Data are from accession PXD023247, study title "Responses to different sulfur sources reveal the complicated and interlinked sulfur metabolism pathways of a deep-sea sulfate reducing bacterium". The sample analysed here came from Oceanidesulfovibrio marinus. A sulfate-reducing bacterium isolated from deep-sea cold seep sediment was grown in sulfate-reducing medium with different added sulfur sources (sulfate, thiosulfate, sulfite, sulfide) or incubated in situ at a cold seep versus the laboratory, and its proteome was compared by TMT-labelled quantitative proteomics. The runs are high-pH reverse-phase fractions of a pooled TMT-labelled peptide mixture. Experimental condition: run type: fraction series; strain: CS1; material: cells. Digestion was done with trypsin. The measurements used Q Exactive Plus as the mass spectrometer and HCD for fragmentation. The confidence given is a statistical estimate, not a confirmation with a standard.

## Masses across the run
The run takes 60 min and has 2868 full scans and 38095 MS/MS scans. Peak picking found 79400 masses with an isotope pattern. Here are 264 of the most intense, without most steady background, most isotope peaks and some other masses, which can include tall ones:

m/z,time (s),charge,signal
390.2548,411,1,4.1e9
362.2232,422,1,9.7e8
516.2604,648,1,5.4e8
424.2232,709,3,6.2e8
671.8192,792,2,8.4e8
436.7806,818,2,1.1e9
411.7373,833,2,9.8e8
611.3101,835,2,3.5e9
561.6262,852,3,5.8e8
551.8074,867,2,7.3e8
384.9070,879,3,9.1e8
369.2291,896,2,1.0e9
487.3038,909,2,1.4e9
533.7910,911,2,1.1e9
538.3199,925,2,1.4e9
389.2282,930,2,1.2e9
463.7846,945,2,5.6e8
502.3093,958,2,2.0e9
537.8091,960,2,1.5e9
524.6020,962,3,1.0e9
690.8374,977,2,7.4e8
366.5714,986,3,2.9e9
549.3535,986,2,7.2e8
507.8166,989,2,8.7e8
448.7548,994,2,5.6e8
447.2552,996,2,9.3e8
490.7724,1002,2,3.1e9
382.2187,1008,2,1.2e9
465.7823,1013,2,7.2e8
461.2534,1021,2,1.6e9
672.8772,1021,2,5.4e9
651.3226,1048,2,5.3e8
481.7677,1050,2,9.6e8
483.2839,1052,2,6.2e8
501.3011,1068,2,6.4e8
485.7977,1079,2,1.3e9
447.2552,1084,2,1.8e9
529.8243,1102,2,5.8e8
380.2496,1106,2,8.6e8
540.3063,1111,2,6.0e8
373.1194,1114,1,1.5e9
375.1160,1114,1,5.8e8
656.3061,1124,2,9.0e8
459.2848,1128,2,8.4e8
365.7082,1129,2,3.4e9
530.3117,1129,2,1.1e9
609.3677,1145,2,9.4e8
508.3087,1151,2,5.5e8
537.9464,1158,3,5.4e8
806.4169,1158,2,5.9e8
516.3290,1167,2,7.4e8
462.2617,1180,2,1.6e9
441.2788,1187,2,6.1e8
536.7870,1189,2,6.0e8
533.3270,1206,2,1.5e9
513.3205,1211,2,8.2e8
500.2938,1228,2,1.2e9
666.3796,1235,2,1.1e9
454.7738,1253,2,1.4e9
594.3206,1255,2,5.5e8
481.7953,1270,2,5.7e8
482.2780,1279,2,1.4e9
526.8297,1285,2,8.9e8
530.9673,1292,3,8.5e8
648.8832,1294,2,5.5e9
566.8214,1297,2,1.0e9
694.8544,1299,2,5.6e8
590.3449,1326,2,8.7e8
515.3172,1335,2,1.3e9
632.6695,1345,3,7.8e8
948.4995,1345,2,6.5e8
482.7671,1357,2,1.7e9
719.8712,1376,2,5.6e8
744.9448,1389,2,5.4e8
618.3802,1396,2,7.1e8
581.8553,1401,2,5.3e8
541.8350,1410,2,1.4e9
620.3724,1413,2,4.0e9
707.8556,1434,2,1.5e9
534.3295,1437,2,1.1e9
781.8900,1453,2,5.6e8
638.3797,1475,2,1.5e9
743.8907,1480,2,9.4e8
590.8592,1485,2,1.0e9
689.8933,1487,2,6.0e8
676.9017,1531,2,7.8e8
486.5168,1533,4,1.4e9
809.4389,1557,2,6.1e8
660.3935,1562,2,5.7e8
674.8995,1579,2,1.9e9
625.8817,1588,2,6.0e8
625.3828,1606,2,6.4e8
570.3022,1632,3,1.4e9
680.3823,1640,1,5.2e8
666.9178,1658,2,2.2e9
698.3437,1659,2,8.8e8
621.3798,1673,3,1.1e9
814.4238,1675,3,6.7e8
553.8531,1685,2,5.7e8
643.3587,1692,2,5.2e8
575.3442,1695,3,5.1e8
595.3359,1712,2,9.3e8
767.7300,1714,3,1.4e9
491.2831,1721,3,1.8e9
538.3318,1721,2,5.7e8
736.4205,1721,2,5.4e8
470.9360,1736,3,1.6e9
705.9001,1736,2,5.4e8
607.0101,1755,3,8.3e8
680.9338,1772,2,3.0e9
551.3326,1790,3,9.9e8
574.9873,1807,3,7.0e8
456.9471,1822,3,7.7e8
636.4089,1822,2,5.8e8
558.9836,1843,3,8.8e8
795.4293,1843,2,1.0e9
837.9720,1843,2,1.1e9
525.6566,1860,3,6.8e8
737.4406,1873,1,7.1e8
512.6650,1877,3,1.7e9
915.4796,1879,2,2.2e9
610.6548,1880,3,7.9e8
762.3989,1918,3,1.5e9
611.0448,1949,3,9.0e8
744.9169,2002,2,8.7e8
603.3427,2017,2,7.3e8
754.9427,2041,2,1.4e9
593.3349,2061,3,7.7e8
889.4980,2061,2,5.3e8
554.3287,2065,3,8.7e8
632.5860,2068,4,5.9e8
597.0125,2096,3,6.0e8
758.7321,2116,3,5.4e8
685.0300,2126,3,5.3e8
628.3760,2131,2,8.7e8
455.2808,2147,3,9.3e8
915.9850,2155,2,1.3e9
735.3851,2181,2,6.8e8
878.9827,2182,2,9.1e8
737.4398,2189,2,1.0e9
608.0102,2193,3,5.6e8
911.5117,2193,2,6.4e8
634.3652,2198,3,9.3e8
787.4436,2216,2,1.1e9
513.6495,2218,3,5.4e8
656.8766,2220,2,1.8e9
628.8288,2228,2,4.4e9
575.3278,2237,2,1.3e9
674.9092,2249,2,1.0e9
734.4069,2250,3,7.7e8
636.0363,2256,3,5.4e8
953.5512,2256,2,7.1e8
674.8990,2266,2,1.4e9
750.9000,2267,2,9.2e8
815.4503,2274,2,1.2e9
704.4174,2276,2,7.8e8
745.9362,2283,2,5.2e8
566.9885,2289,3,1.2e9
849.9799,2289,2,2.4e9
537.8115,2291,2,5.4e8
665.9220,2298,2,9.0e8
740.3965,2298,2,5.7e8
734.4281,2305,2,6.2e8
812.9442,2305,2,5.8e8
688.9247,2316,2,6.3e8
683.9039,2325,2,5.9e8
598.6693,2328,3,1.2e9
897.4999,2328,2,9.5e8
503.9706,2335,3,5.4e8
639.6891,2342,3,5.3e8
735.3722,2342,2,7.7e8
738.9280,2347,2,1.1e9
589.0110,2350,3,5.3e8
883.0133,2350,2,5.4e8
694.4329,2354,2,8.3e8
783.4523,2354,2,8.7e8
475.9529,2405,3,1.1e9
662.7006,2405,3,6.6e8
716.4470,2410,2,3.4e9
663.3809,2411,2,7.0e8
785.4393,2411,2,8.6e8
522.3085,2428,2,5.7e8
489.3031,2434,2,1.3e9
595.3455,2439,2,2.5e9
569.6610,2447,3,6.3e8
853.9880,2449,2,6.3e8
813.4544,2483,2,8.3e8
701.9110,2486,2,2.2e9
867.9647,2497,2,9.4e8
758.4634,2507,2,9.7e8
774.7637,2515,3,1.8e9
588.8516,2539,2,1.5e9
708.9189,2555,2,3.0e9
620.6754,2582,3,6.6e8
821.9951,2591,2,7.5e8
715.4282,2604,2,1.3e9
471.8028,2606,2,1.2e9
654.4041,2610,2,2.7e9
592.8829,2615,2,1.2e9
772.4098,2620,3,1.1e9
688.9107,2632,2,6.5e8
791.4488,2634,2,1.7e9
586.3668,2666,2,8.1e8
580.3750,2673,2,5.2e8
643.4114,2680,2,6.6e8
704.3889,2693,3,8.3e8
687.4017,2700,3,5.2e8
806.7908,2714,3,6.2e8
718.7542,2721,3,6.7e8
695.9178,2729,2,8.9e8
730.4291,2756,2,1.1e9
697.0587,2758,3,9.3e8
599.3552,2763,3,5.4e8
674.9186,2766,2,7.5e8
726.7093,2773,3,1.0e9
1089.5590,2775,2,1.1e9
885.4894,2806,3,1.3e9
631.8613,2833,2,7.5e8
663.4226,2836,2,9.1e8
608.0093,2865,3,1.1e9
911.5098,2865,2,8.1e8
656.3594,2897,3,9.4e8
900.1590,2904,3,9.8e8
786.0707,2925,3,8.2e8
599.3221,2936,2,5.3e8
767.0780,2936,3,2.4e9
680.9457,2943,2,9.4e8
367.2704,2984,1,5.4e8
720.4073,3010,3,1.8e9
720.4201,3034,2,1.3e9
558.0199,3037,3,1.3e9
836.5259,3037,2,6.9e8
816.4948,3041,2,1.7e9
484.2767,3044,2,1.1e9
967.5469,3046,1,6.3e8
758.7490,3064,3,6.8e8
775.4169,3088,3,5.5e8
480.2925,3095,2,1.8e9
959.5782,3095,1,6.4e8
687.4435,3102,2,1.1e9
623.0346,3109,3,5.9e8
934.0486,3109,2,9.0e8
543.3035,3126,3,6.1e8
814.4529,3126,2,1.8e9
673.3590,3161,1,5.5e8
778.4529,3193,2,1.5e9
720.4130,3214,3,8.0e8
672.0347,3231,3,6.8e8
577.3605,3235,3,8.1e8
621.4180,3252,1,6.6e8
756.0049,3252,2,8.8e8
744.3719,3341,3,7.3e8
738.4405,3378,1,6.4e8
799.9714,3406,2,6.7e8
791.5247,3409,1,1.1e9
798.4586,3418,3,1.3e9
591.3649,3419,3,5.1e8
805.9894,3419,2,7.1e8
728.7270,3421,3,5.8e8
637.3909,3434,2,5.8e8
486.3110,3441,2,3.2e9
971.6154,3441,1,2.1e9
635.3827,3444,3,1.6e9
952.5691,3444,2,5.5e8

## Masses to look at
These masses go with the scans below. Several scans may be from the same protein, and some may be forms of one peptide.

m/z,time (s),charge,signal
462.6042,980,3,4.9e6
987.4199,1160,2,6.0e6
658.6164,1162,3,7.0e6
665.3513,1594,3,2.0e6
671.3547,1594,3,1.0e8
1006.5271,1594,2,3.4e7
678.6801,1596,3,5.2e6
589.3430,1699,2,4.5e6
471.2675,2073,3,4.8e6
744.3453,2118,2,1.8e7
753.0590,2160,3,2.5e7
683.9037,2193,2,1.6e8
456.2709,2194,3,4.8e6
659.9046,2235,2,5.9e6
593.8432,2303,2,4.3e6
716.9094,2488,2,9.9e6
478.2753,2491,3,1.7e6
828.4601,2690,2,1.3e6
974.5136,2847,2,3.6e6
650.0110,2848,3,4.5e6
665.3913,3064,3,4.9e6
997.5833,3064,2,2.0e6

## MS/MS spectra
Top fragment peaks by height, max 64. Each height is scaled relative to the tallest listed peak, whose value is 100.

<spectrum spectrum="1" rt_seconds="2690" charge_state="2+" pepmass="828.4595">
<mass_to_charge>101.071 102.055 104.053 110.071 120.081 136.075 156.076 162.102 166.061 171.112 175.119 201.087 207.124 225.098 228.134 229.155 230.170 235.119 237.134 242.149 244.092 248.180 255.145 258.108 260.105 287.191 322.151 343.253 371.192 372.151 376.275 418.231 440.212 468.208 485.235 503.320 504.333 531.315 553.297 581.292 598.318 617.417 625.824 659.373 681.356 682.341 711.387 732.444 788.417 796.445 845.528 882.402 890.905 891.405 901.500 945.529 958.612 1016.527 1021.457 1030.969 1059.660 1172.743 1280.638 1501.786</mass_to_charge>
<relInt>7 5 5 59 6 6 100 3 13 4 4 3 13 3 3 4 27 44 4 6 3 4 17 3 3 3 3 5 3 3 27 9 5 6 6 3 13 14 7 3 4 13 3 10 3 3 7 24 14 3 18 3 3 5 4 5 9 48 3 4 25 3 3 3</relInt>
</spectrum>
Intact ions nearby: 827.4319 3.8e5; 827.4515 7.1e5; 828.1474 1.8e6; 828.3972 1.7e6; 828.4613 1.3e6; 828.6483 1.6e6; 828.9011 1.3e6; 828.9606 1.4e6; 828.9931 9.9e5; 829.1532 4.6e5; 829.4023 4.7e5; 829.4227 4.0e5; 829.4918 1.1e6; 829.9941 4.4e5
Fragment annotation: 104.05 -> Imm-M, 136.08 -> Imm-Y, 230.17 -> whole tag, 343.25 -> b1, 376.28 -> y1, 503.32 -> a3, 531.32 -> b3, 711.39 -> y4, 945.53 -> b7, 1280.64 -> b10
Rank 1: (+229.16)-LGMLSVDGYDK(+229.16)
How sure: 30%
Alternative assignments: none of these [70%]
Protein: Sulfurtransferase TusA family protein (DQK91_16360, A0A6P1ZDI1), if the peptide is right

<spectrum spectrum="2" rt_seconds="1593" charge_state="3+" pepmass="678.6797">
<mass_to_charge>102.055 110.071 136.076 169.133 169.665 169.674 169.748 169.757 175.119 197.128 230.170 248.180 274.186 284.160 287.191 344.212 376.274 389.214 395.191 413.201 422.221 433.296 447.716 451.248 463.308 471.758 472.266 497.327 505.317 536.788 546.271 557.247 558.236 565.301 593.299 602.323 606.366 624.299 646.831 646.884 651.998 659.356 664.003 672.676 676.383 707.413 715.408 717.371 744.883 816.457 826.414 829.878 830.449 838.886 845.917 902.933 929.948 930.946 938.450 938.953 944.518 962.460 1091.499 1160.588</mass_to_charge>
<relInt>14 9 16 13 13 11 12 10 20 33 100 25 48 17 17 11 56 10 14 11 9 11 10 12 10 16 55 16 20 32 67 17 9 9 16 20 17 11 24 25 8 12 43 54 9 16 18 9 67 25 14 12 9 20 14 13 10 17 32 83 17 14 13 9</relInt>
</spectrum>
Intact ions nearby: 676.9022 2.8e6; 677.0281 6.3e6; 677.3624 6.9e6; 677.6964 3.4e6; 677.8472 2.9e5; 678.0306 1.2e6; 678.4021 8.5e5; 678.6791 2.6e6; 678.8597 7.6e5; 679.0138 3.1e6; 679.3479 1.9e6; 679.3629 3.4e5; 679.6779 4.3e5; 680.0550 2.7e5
Fragment annotation: nothing assigned
Rank 1: not identified

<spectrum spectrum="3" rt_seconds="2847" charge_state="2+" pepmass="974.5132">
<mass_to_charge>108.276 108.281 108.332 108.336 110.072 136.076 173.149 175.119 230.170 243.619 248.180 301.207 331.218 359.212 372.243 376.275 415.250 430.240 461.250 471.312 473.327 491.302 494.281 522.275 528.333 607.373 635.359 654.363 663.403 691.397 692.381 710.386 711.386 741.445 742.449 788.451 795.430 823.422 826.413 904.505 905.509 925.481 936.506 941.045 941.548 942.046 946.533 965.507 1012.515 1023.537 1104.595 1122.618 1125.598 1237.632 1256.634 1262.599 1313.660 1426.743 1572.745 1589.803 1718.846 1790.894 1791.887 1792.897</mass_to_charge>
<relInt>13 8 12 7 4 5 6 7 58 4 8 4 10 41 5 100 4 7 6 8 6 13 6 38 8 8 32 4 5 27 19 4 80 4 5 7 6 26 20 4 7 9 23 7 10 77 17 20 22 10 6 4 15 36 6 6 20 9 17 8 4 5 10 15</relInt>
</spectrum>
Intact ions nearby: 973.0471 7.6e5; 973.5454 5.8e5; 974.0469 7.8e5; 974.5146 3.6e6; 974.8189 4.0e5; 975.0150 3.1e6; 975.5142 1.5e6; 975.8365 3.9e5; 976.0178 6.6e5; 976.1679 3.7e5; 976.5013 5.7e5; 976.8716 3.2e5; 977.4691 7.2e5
Fragment annotation: 136.08 -> Imm-Y, 230.17 -> whole tag, 331.22 -> a1, 359.21 -> b1, 376.28 -> y1, 491.30 -> y2, 494.28 -> a2, 522.28 -> b2, 635.36 -> b3, 654.36 -> y3, 692.38 -> b4, 711.39 -> y4, 795.43 -> a5, 823.42 -> b5, 826.41 -> y5, 925.48 -> y6, 936.51 -> b6, 965.51 -> p-18^2, 1012.52 -> y7, 1023.54 -> b7, 1104.60 -> b8-18, 1125.60 -> y8, 1237.63 -> b9, 1256.63 -> y9, 1313.66 -> y10, 1426.74 -> y11, 1572.75 -> b12, 1589.80 -> y12
Rank 1: (+229.16)-EYLGMLSVDGYDK(+229.16)
How sure: 99%
Protein: Sulfurtransferase TusA family protein (DQK91_16360, A0A6P1ZDI1)

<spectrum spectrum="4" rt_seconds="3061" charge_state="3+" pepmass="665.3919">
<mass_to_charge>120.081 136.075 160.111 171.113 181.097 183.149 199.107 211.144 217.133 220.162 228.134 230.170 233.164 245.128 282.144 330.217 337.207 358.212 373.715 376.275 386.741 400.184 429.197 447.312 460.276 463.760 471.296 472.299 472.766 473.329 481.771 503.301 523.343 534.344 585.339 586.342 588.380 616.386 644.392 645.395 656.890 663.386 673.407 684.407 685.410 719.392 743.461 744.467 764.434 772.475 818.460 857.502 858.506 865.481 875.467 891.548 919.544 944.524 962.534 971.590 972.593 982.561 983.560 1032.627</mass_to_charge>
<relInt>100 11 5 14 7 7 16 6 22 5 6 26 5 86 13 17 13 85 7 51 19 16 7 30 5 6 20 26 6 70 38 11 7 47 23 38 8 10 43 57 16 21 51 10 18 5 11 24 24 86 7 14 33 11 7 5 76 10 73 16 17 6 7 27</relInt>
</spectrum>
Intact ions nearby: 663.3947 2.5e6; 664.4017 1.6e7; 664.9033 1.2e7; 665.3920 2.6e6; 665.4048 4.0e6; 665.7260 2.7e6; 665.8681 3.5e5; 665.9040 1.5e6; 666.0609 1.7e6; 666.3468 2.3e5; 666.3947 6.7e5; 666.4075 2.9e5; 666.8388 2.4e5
Fragment annotation: 120.08 -> Imm-F, 171.11 -> internal-LG, 181.10 -> internal-PT-18, 183.15 -> internal-IP-28, 199.11 -> internal-PT, 211.14 -> internal-IP, 230.17 -> whole tag, 358.21 -> internal-FIP, 373.72 -> y5-18^2, 376.28 -> y1, 429.20 -> internal-PTTE, 447.31 -> y2, 472.77 -> y7-18^2, 481.77 -> y7^2, 503.30 -> b3, 534.34 -> y3, 616.39 -> b4, 663.39 -> y4, 673.41 -> b5, 764.43 -> y5, 772.48 -> b6, 865.48 -> y6, 891.55 -> a7, 919.54 -> b7, 944.52 -> y7-18, 962.53 -> y7, 1032.63 -> b8
Rank 1: (+229.16)-SSVLGVFIPTTESAK(+229.16)
How sure: 99%
Protein: LacI family transcriptional regulator (DQK91_05230, A0A6P1ZLQ6)

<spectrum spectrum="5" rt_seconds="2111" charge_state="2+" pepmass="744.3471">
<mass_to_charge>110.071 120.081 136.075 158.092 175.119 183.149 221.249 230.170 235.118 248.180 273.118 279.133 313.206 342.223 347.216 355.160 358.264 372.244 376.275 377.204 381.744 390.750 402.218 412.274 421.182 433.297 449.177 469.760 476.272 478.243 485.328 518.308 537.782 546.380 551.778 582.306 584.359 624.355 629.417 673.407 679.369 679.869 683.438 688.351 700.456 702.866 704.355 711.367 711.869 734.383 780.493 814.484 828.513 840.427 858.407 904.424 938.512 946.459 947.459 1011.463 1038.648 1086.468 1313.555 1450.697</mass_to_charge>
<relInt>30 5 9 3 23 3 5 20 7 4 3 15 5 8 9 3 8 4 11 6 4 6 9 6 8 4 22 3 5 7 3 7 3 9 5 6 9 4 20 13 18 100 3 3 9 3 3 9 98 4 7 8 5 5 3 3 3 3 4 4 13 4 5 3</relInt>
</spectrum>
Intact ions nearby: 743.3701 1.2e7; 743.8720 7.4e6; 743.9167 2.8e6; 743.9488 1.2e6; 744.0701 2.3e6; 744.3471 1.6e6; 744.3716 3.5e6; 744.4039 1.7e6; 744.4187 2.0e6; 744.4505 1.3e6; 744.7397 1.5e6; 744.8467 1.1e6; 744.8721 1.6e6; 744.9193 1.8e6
Fragment annotation: 120.08 -> Imm-F, 158.09 -> y1-17, 175.12 -> y1, 230.17 -> whole tag, 273.12 -> y2-17, 402.22 -> b2, 1086.47 -> y9, 1313.56 -> b10
Rank 1: (+229.16)-GDWSMSSFADR
How sure: 60%
Alternative assignments: none of these [40%]
Protein: GMP synthase [glutamine-hydrolyzing] (guaA, A0A6M4X9F0), if the peptide is right

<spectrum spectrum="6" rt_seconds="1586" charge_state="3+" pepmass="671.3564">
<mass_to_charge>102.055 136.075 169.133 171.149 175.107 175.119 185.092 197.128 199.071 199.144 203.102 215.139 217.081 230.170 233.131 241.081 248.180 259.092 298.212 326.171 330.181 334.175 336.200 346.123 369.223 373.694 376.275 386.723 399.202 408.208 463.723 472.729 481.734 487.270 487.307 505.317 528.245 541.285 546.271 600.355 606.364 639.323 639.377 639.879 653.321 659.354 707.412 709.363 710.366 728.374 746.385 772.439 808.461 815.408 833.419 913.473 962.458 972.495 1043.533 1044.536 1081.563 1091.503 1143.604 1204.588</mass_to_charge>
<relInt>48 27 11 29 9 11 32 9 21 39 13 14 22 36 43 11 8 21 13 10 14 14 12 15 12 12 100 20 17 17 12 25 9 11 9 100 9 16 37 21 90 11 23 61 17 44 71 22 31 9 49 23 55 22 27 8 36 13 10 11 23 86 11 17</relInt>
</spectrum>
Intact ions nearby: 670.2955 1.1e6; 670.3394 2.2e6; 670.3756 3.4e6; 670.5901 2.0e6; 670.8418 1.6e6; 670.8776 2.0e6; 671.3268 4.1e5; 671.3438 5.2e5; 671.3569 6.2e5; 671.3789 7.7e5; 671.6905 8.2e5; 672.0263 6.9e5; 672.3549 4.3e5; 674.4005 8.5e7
Fragment annotation: 102.06 -> Imm-E, 175.11 -> internal-TT-28, 185.09 -> internal-TT-18, 197.13 -> internal-LT-18, 199.07 -> internal-SE-18, 203.10 -> internal-TT, 215.14 -> internal-LT, 217.08 -> internal-SE, 230.17 -> whole tag, 241.08 -> internal-EE-18, 259.09 -> internal-EE, 346.12 -> internal-SEE, 376.28 -> y1, 487.31 -> y2-18, 505.32 -> y2, 546.27 -> b3, 606.36 -> y3, 659.35 -> b4, 707.41 -> y4, 728.37 -> b5-18, 746.39 -> b5, 808.46 -> y5, 815.41 -> b6-18, 833.42 -> b6, 962.46 -> b7, 1091.50 -> b8, 1204.59 -> b9
Rank 1: (+229.16)-NSDLSSEELTTTEK(+229.16)
How sure: 99%
Protein: PilZ domain-containing protein (DQK91_01735, A0A6P1ZQ80)

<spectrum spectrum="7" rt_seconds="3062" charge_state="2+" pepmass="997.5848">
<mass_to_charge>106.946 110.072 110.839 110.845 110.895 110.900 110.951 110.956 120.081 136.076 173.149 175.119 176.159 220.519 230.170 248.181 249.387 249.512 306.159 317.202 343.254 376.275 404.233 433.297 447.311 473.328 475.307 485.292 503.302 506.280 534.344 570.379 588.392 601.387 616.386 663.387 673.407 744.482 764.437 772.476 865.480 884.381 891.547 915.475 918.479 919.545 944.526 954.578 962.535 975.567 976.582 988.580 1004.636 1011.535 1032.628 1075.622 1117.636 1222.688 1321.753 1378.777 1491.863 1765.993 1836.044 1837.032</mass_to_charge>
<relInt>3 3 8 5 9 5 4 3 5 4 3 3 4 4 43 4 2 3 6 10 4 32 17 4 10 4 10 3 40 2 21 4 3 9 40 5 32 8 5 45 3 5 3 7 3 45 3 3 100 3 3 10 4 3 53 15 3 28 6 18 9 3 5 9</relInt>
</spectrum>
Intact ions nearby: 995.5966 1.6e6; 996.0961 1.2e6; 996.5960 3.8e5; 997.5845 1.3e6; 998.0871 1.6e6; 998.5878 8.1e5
The same neutral mass as scan 4, in a different charge state and at about the same time. The peaks in common include scan 4's b8, y1, y2, y3, y4, y5, y6 and y7.
Fragment annotation: 120.08 -> Imm-F, 230.17 -> whole tag, 317.20 -> b1, 376.28 -> y1, 404.23 -> b2, 447.31 -> y2, 475.31 -> a3, 485.29 -> b3-18, 503.30 -> b3, 534.34 -> y3, 588.39 -> a4, 616.39 -> b4, 663.39 -> y4, 673.41 -> b5, 744.48 -> a6, 764.44 -> y5, 772.48 -> b6, 865.48 -> y6, 891.55 -> a7, 919.55 -> b7, 944.53 -> y7-18, 962.54 -> y7, 988.58 -> p-18^2, 1004.64 -> a8, 1032.63 -> b8, 1075.62 -> y8, 1222.69 -> y9, 1321.75 -> y10, 1378.78 -> y11, 1491.86 -> y12
Rank 1: (+229.16)-SSVLGVFIPTTESAK(+229.16)
How sure: 99%
Protein: LacI family transcriptional regulator (DQK91_05230, A0A6P1ZLQ6)

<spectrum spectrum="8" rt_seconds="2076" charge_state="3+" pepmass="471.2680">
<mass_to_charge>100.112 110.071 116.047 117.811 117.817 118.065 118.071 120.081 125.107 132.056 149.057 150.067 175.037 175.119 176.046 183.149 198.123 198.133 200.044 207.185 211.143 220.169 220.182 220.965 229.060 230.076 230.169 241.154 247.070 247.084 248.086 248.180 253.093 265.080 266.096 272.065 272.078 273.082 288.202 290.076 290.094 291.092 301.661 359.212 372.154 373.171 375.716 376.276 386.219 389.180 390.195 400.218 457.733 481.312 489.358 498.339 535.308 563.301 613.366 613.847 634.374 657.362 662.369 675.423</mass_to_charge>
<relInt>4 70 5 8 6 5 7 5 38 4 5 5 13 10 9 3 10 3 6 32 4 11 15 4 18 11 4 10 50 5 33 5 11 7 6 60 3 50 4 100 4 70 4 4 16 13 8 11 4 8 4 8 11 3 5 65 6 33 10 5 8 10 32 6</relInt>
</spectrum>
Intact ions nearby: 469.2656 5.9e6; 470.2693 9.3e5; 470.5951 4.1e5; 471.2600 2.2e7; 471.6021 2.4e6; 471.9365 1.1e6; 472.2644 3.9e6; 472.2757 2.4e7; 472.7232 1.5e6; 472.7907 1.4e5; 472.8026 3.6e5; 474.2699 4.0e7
Fragment annotation: 110.07 -> Imm-H, 120.08 -> Imm-F, 175.12 -> y1, 230.17 -> whole tag, 288.20 -> y2, 375.72 -> y6^2, 400.22 -> b5^2, 457.73 -> b6^2, 481.31 -> y4-17, 498.34 -> y4, 535.31 -> a3, 563.30 -> b3, 613.37 -> y5, 634.37 -> a4, 662.37 -> b4
Rank 1: (+229.16)-FGEVHDPLLR
How sure: 99%
Protein: MBL fold metallo-hydrolase (E8L03_03655, A0ABX6NCK7)

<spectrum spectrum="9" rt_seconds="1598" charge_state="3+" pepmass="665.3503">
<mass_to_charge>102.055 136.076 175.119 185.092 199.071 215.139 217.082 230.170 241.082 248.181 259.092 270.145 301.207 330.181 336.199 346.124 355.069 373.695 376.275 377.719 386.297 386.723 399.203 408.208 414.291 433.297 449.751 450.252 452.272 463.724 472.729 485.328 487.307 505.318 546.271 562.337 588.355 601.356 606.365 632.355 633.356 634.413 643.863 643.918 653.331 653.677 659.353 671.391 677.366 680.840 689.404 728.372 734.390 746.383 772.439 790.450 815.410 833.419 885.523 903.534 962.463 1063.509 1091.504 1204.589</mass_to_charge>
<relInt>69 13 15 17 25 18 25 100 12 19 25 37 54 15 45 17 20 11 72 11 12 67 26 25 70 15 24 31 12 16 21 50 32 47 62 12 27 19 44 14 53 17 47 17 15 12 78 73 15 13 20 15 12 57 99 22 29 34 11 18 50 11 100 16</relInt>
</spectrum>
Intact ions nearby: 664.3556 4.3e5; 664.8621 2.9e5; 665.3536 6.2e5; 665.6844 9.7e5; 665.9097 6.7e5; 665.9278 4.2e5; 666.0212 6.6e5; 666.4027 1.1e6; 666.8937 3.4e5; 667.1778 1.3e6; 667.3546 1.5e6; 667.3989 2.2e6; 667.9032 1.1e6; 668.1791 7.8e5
Relative to scan 6, the neutral mass is about 18.02 Da lighter. The peaks in common include that scan's b5, b6, b7, b8, b9, y1, y2 and y3. Moved by the same mass: that scan's y4 to 689.40, y5 to 790.45.
Fragment annotation: 102.06 -> Imm-E, 185.09 -> internal-TT(-18.01), 199.07 -> internal-SE-18, 215.14 -> internal-LT, 217.08 -> internal-SE, 230.17 -> whole tag, 241.08 -> internal-EE-18, 259.09 -> internal-EE, 336.20 -> y4-18^2, 346.12 -> internal-SEE, 376.28 -> y1, 386.72 -> y5-18^2, 452.27 -> y6^2, 487.31 -> y2-18, 505.32 -> y2, 546.27 -> b3, 588.36 -> y3-18, 606.37 -> y3, 659.35 -> b4, 671.39 -> y4-18, 689.40 -> y4, 728.37 -> b5-18, 746.38 -> b5, 772.44 -> y5-18, 790.45 -> y5, 815.41 -> b6-18, 833.42 -> b6, 885.52 -> y6-18, 903.53 -> y6, 962.46 -> b7, 1063.51 -> a8, 1091.50 -> b8, 1204.59 -> b9
Rank 1: (+229.16)-NSDLSSEELTT(-18.01)TEK(+229.16)
How sure: 75%
Alternative assignments: (+229.16)-NSDLSSEELTTT(-18.01)EK(+229.16) [15%]; none of these [10%]
Too few site-determining ions to place the modification firmly.
Protein: PilZ domain-containing protein (DQK91_01735, A0A6P1ZQ80)

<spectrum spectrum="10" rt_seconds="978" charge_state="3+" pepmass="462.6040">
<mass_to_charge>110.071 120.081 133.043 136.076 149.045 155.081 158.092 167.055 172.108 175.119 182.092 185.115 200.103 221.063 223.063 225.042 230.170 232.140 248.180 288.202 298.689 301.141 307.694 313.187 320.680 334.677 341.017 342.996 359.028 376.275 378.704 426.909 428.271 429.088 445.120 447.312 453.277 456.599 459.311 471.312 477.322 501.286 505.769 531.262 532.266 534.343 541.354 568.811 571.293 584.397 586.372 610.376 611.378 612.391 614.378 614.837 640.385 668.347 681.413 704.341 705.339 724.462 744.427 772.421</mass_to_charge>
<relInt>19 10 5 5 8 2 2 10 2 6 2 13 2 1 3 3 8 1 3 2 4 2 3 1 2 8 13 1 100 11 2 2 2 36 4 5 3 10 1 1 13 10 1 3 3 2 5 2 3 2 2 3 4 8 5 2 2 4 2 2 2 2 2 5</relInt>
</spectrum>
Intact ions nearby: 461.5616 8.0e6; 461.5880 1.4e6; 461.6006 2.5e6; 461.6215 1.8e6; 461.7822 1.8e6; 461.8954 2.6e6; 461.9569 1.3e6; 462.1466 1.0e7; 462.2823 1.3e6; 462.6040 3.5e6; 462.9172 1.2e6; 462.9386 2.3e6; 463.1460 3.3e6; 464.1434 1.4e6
Fragment annotation: 110.07 -> Imm-H, 133.04 -> Imm-C(cam), 230.17 -> whole tag, 298.69 -> y3-18^2, 307.69 -> y3^2, 376.28 -> y1, 378.70 -> y4-18^2, 428.27 -> b2, 456.60 -> p-18^3, 459.31 -> y2-18, 477.32 -> y2, 505.77 -> b7^2, 541.35 -> b3, 584.40 -> a4, 612.39 -> b4, 614.38 -> y3, 744.43 -> a5, 772.42 -> b5
Rank 1: (+229.16)-PTLAC(+57.02)HTK(+229.16)
How sure: 99%
Protein: Fumarate reductase iron-sulfur subunit (DQK91_19495, A0A6P1ZFC1)

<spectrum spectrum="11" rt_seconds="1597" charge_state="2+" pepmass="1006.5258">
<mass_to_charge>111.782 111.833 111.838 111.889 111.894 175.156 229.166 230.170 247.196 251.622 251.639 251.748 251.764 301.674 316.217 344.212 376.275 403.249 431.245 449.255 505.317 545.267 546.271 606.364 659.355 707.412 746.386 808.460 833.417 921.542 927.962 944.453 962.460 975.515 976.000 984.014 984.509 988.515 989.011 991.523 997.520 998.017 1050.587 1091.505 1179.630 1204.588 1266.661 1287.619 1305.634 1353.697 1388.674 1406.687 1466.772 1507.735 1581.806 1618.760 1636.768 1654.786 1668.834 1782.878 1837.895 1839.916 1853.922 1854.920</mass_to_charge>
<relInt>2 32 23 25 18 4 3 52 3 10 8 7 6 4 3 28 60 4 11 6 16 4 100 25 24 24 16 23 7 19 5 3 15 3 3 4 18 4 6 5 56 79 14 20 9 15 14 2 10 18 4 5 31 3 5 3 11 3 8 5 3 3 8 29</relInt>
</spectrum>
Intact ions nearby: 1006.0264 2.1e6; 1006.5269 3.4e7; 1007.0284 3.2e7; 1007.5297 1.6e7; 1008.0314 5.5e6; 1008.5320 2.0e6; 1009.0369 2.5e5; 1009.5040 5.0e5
The same neutral mass as scan 6, at another charge and at about the same time. Shared peaks include that scan's b7, b8, b9, y1, y2, y3, y4 and y5.
Fragment annotation: 230.17 -> whole tag, 316.22 -> a1, 344.21 -> b1, 376.28 -> y1, 403.25 -> a2, 431.25 -> b2, 505.32 -> y2, 546.27 -> b3, 606.36 -> y3, 659.36 -> b4, 707.41 -> y4, 746.39 -> b5, 808.46 -> y5, 833.42 -> b6, 921.54 -> y6, 944.45 -> b7-18, 962.46 -> b7, 997.52 -> p-18^2, 998.02 -> p-17^2, 1050.59 -> y7, 1091.51 -> b8, 1179.63 -> y8, 1204.59 -> b9, 1266.66 -> y9, 1287.62 -> b10-18, 1305.63 -> b10, 1353.70 -> y10, 1388.67 -> b11-18, 1406.69 -> b11, 1466.77 -> y11, 1507.74 -> b12, 1581.81 -> y12, 1618.76 -> b13-18, 1636.77 -> b13, 1668.83 -> y13
Rank 1: (+229.16)-NSDLSSEELTTTEK(+229.16)
How sure: 99%
Protein: PilZ domain-containing protein (DQK91_01735, A0A6P1ZQ80)

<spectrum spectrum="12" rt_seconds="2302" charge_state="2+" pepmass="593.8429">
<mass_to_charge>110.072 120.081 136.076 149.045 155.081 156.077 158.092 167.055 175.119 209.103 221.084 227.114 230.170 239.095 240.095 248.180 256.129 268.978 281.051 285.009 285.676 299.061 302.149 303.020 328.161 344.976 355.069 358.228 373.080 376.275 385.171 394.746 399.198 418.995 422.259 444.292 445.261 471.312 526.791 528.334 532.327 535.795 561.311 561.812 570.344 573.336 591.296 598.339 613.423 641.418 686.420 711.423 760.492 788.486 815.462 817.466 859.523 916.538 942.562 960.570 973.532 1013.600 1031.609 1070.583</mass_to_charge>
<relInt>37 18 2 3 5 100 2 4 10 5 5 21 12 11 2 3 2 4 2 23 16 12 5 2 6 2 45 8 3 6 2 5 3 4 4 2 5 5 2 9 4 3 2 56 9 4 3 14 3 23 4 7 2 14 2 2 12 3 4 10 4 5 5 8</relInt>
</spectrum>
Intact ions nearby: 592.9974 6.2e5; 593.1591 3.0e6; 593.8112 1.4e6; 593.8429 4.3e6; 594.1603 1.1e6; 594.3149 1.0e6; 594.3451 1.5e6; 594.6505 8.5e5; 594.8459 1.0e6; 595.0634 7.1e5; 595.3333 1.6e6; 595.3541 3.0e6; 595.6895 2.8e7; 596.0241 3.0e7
Fragment annotation: 110.07 -> Imm-H, 120.08 -> Imm-F, 156.08 -> y1, 209.10 -> y2-18, 227.11 -> y2, 230.17 -> whole tag, 328.16 -> y3, 358.23 -> b1, 399.20 -> y4, 471.31 -> b2, 528.33 -> b3, 613.42 -> a4, 641.42 -> b4, 760.49 -> a5, 788.49 -> b5, 859.52 -> b6, 942.56 -> b7-18, 960.57 -> b7, 1013.60 -> b8-18, 1031.61 -> b8
Rank 1: (+229.16)-QLGLFATAH
How sure: 99%
Protein: DUF2066 domain-containing protein (E8L03_02595, A0ABX6NC03)

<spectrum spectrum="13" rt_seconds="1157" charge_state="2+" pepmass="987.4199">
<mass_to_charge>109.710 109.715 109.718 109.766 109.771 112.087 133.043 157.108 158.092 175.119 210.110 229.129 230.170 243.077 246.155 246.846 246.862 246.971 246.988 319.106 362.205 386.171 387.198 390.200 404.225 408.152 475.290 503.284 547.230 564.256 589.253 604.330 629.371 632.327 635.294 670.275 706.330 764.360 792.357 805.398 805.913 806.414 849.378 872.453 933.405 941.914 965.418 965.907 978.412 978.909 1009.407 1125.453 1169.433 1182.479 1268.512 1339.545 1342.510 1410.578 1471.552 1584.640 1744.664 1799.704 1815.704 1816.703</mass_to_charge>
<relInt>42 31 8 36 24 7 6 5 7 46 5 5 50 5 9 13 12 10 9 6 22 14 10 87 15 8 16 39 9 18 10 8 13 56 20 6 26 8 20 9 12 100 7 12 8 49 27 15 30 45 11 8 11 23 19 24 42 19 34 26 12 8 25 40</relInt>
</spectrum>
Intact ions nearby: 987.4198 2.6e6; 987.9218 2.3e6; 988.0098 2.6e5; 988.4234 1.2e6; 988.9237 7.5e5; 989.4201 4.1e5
Fragment annotation: 112.09 -> Imm-R-17, 133.04 -> Imm-C(cam), 157.11 -> y1-18, 158.09 -> y1-17, 175.12 -> y1, 229.13 -> y2-17, 230.17 -> whole tag, 246.16 -> y2, 319.11 -> internal-C(+57.02)GT, 362.21 -> a1, 387.20 -> y4-17, 390.20 -> b1, 404.23 -> y4, 475.29 -> a2, 503.28 -> b2, 547.23 -> y5-17, 564.26 -> y5, 604.33 -> a3, 632.33 -> b3, 635.29 -> y6, 706.33 -> y7, 764.36 -> a4, 792.36 -> b4, 805.40 -> y8, 849.38 -> b5, 978.41 -> p-18^2, 978.91 -> p-17^2, 1009.41 -> b6, 1125.45 -> y10, 1169.43 -> b7, 1182.48 -> y11, 1268.51 -> b8, 1339.55 -> b9, 1342.51 -> y12, 1410.58 -> b10, 1471.55 -> y13, 1584.64 -> y14, 1799.70 -> b14
Rank 1: (+229.16)-C(+57.02)IEC(+57.02)GC(+57.02)C(+57.02)VAAC(+57.02)GTAR
How sure: 99%
Protein: Fumarate reductase iron-sulfur subunit (DQK91_19495, A0A6P1ZFC1)

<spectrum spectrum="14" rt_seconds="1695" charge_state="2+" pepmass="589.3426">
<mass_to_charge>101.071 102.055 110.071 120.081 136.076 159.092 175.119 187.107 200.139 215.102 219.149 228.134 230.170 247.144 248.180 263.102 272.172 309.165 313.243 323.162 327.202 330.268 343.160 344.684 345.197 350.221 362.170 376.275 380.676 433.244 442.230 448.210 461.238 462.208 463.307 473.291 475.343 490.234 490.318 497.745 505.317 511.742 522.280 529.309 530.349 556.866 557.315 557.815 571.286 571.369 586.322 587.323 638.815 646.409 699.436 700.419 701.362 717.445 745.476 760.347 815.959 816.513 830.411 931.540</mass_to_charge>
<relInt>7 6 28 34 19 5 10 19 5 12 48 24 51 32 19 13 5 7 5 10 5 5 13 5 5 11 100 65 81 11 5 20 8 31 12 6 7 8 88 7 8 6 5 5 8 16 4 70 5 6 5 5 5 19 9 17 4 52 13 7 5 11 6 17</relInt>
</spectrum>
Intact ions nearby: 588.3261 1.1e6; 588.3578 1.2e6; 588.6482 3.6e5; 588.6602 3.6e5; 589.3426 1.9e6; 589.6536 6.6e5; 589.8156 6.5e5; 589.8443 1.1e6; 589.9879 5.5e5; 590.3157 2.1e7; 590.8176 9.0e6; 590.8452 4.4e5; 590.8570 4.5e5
Fragment annotation: 101.07 -> Imm-Q, 120.08 -> Imm-F, 187.11 -> internal-DV-28, 200.14 -> internal-VQ-28, 215.10 -> internal-DV, 219.15 -> a2, 228.13 -> internal-VQ, 230.17 -> whole tag, 247.14 -> b2, 263.10 -> internal-FD, 327.20 -> internal-VQV, 343.16 -> internal-DVQ, 362.17 -> b3, 376.28 -> y1, 433.24 -> a4, 442.23 -> internal-DVQV, 461.24 -> b4, 473.29 -> y2-17, 490.32 -> y2, 571.29 -> b5-18, 699.44 -> y4-18, 700.42 -> y4-17, 717.45 -> y4, 816.51 -> y5, 931.54 -> y6
Rank 1: VFDVQVNK(+229.16)
How sure: 98%
Protein: DUF2066 domain-containing protein (E8L03_02595, A0ABX6NC03)

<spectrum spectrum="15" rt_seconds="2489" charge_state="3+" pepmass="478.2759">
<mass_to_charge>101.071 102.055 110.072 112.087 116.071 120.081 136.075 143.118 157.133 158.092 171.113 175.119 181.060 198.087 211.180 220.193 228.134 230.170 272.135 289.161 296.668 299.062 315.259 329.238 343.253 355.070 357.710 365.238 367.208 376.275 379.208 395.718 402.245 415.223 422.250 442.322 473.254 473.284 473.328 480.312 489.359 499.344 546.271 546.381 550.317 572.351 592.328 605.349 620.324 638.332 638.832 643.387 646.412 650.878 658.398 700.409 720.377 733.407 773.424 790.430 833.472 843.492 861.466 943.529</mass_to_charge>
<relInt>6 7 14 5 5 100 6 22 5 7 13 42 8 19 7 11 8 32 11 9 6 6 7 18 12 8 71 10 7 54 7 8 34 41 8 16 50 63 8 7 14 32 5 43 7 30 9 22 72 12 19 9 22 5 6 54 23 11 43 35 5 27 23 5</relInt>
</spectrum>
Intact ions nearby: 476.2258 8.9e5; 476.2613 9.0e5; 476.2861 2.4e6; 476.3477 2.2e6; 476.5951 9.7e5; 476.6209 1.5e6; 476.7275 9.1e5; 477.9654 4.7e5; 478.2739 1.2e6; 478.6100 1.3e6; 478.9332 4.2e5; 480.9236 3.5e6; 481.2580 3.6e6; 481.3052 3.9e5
Fragment annotation: 101.07 -> Imm-Q, 112.09 -> Imm-R-17, 120.08 -> Imm-F, 143.12 -> internal-LG-28, 158.09 -> y1-17, 171.11 -> internal-LG, 175.12 -> y1, 228.13 -> internal-LN, 230.17 -> whole tag, 272.14 -> y2-17, 289.16 -> y2, 402.25 -> y3, 473.25 -> b2, 473.28 -> y4, 572.35 -> y5, 592.33 -> a3, 620.32 -> b3, 643.39 -> y6, 700.41 -> y7, 733.41 -> b4, 790.43 -> b5, 833.47 -> a6, 861.47 -> b6, 943.53 -> y9-17
Rank 1: (+229.16)-QDFLGAVALNR
How sure: 99%
Protein: Fumarate reductase iron-sulfur subunit (DQK91_19495, A0A6P1ZFC1)

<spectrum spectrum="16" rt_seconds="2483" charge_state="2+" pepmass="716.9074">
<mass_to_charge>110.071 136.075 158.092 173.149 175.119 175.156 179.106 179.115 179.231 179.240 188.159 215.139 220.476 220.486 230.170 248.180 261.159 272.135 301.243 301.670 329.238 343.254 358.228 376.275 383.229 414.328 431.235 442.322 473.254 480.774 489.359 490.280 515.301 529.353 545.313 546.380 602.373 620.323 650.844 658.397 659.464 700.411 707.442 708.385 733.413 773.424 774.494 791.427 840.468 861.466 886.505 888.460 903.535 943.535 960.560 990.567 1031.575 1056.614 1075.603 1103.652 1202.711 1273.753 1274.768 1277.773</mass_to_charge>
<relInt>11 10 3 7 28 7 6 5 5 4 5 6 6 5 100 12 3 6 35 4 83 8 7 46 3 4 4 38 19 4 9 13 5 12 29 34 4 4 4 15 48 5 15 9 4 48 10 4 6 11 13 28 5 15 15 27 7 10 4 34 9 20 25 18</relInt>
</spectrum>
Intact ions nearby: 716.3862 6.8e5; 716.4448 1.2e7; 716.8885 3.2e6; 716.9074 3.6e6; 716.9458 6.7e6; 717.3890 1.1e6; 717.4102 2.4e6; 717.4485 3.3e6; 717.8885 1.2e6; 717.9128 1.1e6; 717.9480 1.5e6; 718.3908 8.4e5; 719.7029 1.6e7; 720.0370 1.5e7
Same neutral mass as scan 15, at another charge and at about the same time. The peaks in common include that scan's b2, b3, b4, b6, y1 and y7.
Fragment annotation: 158.09 -> y1-17, 175.12 -> y1, 230.17 -> whole tag, 272.14 -> y2-17, 358.23 -> b1, 473.25 -> b2, 620.32 -> b3, 700.41 -> y7, 708.39 -> p-17^2, 733.41 -> b4, 861.47 -> b6, 943.54 -> y9-17, 960.56 -> y9, 1031.58 -> b8, 1075.60 -> y10
Rank 1: (+229.16)-QDFLGAVALNR
How sure: 90%
Protein: Fumarate reductase iron-sulfur subunit (DQK91_19495, A0A6P1ZFC1)
Looks chimeric with: (+229.16)-VISEDIGLK(+229.16) (2+, m/z 716.44): 376.28 -> y1, 442.32 -> b2, 489.36 -> y2, 529.35 -> b3, 546.38 -> y3, 658.40 -> b4, 659.46 -> y4, 773.42 -> b5, 774.49 -> y5, 886.51 -> b6, 903.54 -> y6, 990.57 -> y7, 1056.61 -> b8, 1103.65 -> y8

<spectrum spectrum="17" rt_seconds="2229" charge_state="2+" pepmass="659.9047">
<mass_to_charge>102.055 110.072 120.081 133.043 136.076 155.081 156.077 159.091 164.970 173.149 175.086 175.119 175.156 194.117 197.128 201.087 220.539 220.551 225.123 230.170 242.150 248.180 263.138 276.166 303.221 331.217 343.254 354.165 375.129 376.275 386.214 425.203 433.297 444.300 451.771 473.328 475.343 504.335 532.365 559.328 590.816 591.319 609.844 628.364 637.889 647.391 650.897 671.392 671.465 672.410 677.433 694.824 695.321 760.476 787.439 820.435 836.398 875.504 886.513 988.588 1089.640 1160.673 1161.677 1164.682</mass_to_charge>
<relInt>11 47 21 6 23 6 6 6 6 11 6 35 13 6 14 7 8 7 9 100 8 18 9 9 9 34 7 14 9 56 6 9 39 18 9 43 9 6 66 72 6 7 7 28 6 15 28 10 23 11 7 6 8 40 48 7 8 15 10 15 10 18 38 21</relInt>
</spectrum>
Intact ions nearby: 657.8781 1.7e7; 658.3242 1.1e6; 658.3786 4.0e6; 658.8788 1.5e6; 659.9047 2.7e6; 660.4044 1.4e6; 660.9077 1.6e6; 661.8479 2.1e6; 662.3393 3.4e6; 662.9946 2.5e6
Fragment annotation: nothing assigned
Rank 1: no peptide assigned

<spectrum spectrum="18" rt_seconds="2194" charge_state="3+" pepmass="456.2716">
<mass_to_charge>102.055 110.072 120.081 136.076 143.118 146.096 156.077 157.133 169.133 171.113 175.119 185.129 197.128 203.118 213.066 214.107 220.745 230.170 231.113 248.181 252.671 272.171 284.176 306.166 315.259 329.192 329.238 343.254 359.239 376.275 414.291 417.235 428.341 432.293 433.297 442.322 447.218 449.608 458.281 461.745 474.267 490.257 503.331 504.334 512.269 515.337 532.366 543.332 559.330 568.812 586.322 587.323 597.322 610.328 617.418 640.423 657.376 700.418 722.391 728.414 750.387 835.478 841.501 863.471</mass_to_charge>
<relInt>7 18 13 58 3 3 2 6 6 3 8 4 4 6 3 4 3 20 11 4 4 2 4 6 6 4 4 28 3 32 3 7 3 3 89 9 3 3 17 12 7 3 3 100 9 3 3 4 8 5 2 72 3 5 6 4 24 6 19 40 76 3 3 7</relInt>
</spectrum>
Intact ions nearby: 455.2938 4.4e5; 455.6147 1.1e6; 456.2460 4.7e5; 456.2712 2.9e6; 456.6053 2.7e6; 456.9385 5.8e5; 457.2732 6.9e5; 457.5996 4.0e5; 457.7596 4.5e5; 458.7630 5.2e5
Fragment annotation: 102.06 -> Imm-E, 136.08 -> Imm-Y, 157.13 -> internal-IA-28, 185.13 -> internal-IA, 230.17 -> whole tag, 252.67 -> y3^2, 315.26 -> a1, 343.25 -> b1, 376.28 -> y1, 433.30 -> y2, 458.28 -> b2, 504.33 -> y3, 559.33 -> a3, 587.32 -> b3, 617.42 -> y4, 722.39 -> a4, 750.39 -> b4, 835.48 -> a5, 863.47 -> b5
Rank 1: (+229.16)-IDEYIAGK(+229.16)
How sure: 99%
Protein: DUF2066 domain-containing protein (E8L03_02595, A0ABX6NC03)

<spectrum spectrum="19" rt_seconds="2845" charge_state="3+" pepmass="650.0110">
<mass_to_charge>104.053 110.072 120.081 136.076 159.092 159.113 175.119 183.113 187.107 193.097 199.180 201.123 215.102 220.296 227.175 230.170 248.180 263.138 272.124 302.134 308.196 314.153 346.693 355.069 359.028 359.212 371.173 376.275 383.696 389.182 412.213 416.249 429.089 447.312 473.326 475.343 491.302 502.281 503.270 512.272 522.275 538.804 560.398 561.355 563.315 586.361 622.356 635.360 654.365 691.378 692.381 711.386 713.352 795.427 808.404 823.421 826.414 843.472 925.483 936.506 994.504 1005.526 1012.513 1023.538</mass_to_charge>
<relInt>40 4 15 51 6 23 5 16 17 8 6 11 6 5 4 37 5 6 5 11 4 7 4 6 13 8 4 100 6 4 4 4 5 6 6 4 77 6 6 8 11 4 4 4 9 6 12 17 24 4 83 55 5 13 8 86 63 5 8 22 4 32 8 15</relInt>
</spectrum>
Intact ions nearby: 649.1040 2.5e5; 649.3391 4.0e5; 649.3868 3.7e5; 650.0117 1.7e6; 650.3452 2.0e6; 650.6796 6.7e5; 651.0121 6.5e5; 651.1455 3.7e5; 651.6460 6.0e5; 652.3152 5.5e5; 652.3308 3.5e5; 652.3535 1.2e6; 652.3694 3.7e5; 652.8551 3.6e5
The same neutral mass as scan 3, at another charge and at about the same time. Recurring here: scan 3's b7, y1, y2, y3, y4, y5, y6 and y7.
Fragment annotation: 104.05 -> Imm-M, 136.08 -> Imm-Y, 159.11 -> internal-SV-28, 183.11 -> internal-LS-18, 187.11 -> internal-SV, 201.12 -> internal-LS, 215.10 -> internal-VD, 230.17 -> whole tag, 272.12 -> internal-VDG, 302.13 -> internal-SVD, 359.21 -> b1, 376.28 -> y1, 389.18 -> internal-GMLS, 491.30 -> y2, 522.28 -> b2, 635.36 -> b3, 654.37 -> y3, 692.38 -> b4, 711.39 -> y4, 795.43 -> a5, 808.40 -> y5-18, 823.42 -> b5, 826.41 -> y5, 925.48 -> y6, 936.51 -> b6, 994.50 -> y7-18, 1005.53 -> b7-18, 1012.51 -> y7, 1023.54 -> b7
Rank 1: (+229.16)-EYLGMLSVDGYDK(+229.16)
How sure: 99%
Protein: Sulfurtransferase TusA family protein (DQK91_16360, A0A6P1ZDI1)

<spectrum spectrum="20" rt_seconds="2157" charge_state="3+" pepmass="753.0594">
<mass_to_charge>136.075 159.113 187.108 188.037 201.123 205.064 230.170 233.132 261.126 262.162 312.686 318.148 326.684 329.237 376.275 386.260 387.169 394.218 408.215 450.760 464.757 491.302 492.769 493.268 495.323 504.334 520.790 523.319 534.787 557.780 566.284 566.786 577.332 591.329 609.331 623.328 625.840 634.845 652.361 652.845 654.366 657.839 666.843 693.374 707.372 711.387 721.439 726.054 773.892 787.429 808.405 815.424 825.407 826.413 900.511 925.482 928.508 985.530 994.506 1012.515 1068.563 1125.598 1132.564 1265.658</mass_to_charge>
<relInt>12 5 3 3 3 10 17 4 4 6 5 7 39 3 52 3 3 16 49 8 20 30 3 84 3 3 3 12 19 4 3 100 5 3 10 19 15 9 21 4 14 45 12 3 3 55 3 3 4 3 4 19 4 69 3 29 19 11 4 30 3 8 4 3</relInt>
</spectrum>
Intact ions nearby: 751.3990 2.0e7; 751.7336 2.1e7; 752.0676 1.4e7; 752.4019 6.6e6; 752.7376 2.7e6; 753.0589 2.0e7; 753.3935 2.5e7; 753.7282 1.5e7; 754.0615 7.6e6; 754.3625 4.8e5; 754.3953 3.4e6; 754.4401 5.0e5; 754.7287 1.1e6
Relative to scan 3, the neutral mass is about 309.14 Da heavier. Recurring here: scan 3's y1, y2, y3, y4, y5, y6, y7 and y8. Shifted by that mass: scan 3's b5 to 1132.56 (b8 here).
Fragment annotation: 136.08 -> Imm-Y, 159.11 -> internal-SV-28, 187.11 -> internal-SV, 201.12 -> internal-LS, 205.06 -> internal-GM(+15.99), 230.17 -> whole tag, 233.13 -> internal-M(+15.99)L-28, 261.13 -> internal-M(+15.99)L, 262.16 -> b3^2, 318.15 -> internal-LGM(+15.99), 326.68 -> b4^2, 329.24 -> b1, 376.28 -> y1, 386.26 -> b2, 408.22 -> b5^2, 464.76 -> b6^2, 491.30 -> y2, 493.27 -> b7^2, 495.32 -> a3, 523.32 -> b3, 557.78 -> b8-18^2, 566.79 -> b8^2, 623.33 -> b9^2, 652.36 -> b4, 654.37 -> y3, 657.84 -> b10-18^2, 666.84 -> b10^2, 693.37 -> y4-18, 707.37 -> b11-18^2, 711.39 -> y4, 773.89 -> b12^2, 787.43 -> a5, 808.41 -> y5-18, 815.42 -> b5, 826.41 -> y5, 900.51 -> a6, 925.48 -> y6, 928.51 -> b6, 985.53 -> b7, 994.51 -> y7-18, 1012.52 -> y7, 1068.56 -> b8-64, 1125.60 -> y8, 1132.56 -> b8, 1265.66 -> y10-64
Rank 1: (+229.16)-VGHEYLGM(+15.99)LSVDGYDK(+229.16)
How sure: 99%
Protein: Sulfurtransferase TusA family protein (DQK91_16360, A0A6P1ZDI1)

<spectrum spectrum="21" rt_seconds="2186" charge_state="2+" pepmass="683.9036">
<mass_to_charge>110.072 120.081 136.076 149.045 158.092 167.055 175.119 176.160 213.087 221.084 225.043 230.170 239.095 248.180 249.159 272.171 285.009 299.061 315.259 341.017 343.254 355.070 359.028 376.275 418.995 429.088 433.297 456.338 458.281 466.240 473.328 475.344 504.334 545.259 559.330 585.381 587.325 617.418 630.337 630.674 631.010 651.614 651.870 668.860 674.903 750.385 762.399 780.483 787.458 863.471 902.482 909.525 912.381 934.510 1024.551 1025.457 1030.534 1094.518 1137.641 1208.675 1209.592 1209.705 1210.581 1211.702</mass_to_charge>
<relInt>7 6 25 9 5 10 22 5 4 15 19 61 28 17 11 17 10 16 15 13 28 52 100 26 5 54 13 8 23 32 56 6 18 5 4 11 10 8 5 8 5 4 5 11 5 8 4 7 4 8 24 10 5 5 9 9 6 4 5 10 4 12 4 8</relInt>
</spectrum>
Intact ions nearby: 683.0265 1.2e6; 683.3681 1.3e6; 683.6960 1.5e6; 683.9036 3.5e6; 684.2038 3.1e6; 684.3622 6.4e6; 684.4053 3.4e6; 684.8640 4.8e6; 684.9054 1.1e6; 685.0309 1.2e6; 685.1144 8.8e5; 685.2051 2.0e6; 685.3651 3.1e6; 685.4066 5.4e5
The same neutral mass as scan 18, at another charge and at about the same time. Recurring here: scan 18's b2, b3, b4, b5, y1, y2, y3 and y4.
Fragment annotation: 136.08 -> Imm-Y, 230.17 -> whole tag, 315.26 -> a1, 343.25 -> b1, 376.28 -> y1, 433.30 -> y2, 458.28 -> b2, 504.33 -> y3, 559.33 -> a3, 587.33 -> b3, 617.42 -> y4, 674.90 -> p-18^2, 750.39 -> b4, 780.48 -> y5, 863.47 -> b5, 909.53 -> y6, 934.51 -> b6, 1024.55 -> y7
Rank 1: (+229.16)-IDEYIAGK(+229.16)
How sure: 99%
Protein: DUF2066 domain-containing protein (E8L03_02595, A0ABX6NC03)

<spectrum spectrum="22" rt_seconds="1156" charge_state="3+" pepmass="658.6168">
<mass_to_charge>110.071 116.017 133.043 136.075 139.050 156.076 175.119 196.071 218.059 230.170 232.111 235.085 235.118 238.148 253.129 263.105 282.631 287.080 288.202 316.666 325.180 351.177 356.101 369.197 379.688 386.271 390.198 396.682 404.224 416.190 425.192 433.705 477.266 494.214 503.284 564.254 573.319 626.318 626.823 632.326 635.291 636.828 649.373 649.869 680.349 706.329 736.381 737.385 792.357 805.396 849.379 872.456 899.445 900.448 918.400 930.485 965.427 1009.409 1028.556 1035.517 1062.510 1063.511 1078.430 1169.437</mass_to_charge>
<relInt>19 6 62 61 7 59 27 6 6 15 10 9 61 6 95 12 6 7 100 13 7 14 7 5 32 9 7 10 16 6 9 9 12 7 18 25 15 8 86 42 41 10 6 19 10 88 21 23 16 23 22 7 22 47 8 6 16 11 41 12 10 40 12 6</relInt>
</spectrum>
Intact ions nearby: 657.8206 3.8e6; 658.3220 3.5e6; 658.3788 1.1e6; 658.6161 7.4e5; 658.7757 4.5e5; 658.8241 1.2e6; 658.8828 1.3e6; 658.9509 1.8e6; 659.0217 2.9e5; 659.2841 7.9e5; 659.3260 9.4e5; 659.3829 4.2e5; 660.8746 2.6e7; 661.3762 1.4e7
The same neutral mass as scan 13, at another charge and at about the same time. Shared peaks include scan 13's b6, b7, y1, y4, y5, y6, y7 and y8.
Fragment annotation: 133.04 -> Imm-C(cam), 175.12 -> y1, 230.17 -> whole tag, 282.63 -> y5^2, 390.20 -> b1, 404.22 -> y4, 503.28 -> b2, 564.25 -> y5, 632.33 -> b3, 635.29 -> y6, 706.33 -> y7, 792.36 -> b4, 805.40 -> y8, 849.38 -> b5, 965.43 -> y9, 1009.41 -> b6, 1169.44 -> b7
Rank 1: (+229.16)-C(+57.02)IEC(+57.02)GC(+57.02)C(+57.02)VAAC(+57.02)GTAR
How sure: 99%
Protein: Fumarate reductase iron-sulfur subunit (DQK91_19495, A0A6P1ZFC1)

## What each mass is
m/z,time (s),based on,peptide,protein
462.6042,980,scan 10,(+229.16)-PTLAC(+57.02)HTK(+229.16),Fumarate reductase iron-sulfur subunit (A0A6P1ZFC1)
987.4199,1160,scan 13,(+229.16)-C(+57.02)IEC(+57.02)GC(+57.02)C(+57.02)VAAC(+57.02)GTAR,Fumarate reductase iron-sulfur subunit (A0A6P1ZFC1)
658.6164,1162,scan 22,(+229.16)-C(+57.02)IEC(+57.02)GC(+57.02)C(+57.02)VAAC(+57.02)GTAR,Fumarate reductase iron-sulfur subunit (A0A6P1ZFC1)
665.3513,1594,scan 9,(+229.16)-NSDLSSEELTT(-18.01)TEK(+229.16) (site uncertain),PilZ domain-containing protein (A0A6P1ZQ80)
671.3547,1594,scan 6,(+229.16)-NSDLSSEELTTTEK(+229.16),PilZ domain-containing protein (A0A6P1ZQ80)
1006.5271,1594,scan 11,(+229.16)-NSDLSSEELTTTEK(+229.16),PilZ domain-containing protein (A0A6P1ZQ80)
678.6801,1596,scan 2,no label,-
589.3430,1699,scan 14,VFDVQVNK(+229.16),DUF2066 domain-containing protein (A0ABX6NC03)
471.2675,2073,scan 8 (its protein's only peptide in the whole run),(+229.16)-FGEVHDPLLR,MBL fold metallo-hydrolase (A0ABX6NCK7) (rests on one peptide)
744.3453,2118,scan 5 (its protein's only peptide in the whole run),(+229.16)-GDWSMSSFADR (uncertain),"guaA, if the peptide is right (rests on one peptide)"
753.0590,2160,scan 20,(+229.16)-VGHEYLGM(+15.99)LSVDGYDK(+229.16),Sulfurtransferase TusA family protein (A0A6P1ZDI1)
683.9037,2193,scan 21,(+229.16)-IDEYIAGK(+229.16),DUF2066 domain-containing protein (A0ABX6NC03)
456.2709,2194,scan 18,(+229.16)-IDEYIAGK(+229.16),DUF2066 domain-containing protein (A0ABX6NC03)
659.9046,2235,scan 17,no label,-
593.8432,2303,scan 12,(+229.16)-QLGLFATAH,DUF2066 domain-containing protein (A0ABX6NC03)
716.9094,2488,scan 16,(+229.16)-QDFLGAVALNR,Fumarate reductase iron-sulfur subunit (A0A6P1ZFC1)
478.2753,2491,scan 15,(+229.16)-QDFLGAVALNR,Fumarate reductase iron-sulfur subunit (A0A6P1ZFC1)
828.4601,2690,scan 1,(+229.16)-LGMLSVDGYDK(+229.16) (only a guess),"Sulfurtransferase TusA family protein (A0A6P1ZDI1), if the peptide is right"
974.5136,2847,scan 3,(+229.16)-EYLGMLSVDGYDK(+229.16),Sulfurtransferase TusA family protein (A0A6P1ZDI1)
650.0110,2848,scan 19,(+229.16)-EYLGMLSVDGYDK(+229.16),Sulfurtransferase TusA family protein (A0A6P1ZDI1)
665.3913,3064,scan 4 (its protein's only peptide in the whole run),(+229.16)-SSVLGVFIPTTESAK(+229.16),LacI family transcriptional regulator (A0A6P1ZLQ6) (rests on one peptide)
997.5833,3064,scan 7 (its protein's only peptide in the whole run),(+229.16)-SSVLGVFIPTTESAK(+229.16),LacI family transcriptional regulator (A0A6P1ZLQ6) (rests on one peptide)

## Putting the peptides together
- Scans 3, 19 and 20: 2 peptides of Sulfurtransferase TusA family protein (DQK91_16360, A0A6P1ZDI1). These scans cover residues 62-77 of its 84 residues. Scan 1 may belong here too.
- Scans 10, 13, 15, 16 and 22: 3 peptides of Fumarate reductase iron-sulfur subunit (DQK91_19495, A0A6P1ZFC1). These scans cover residues 73-80, 150-164 and 167-177 of its 250 residues.
- Scans 12, 14, 18 and 21: 3 peptides of DUF2066 domain-containing protein (E8L03_02595, A0ABX6NC03). These scans cover residues 115-122, 131-139 and 305-312 of its 446 residues.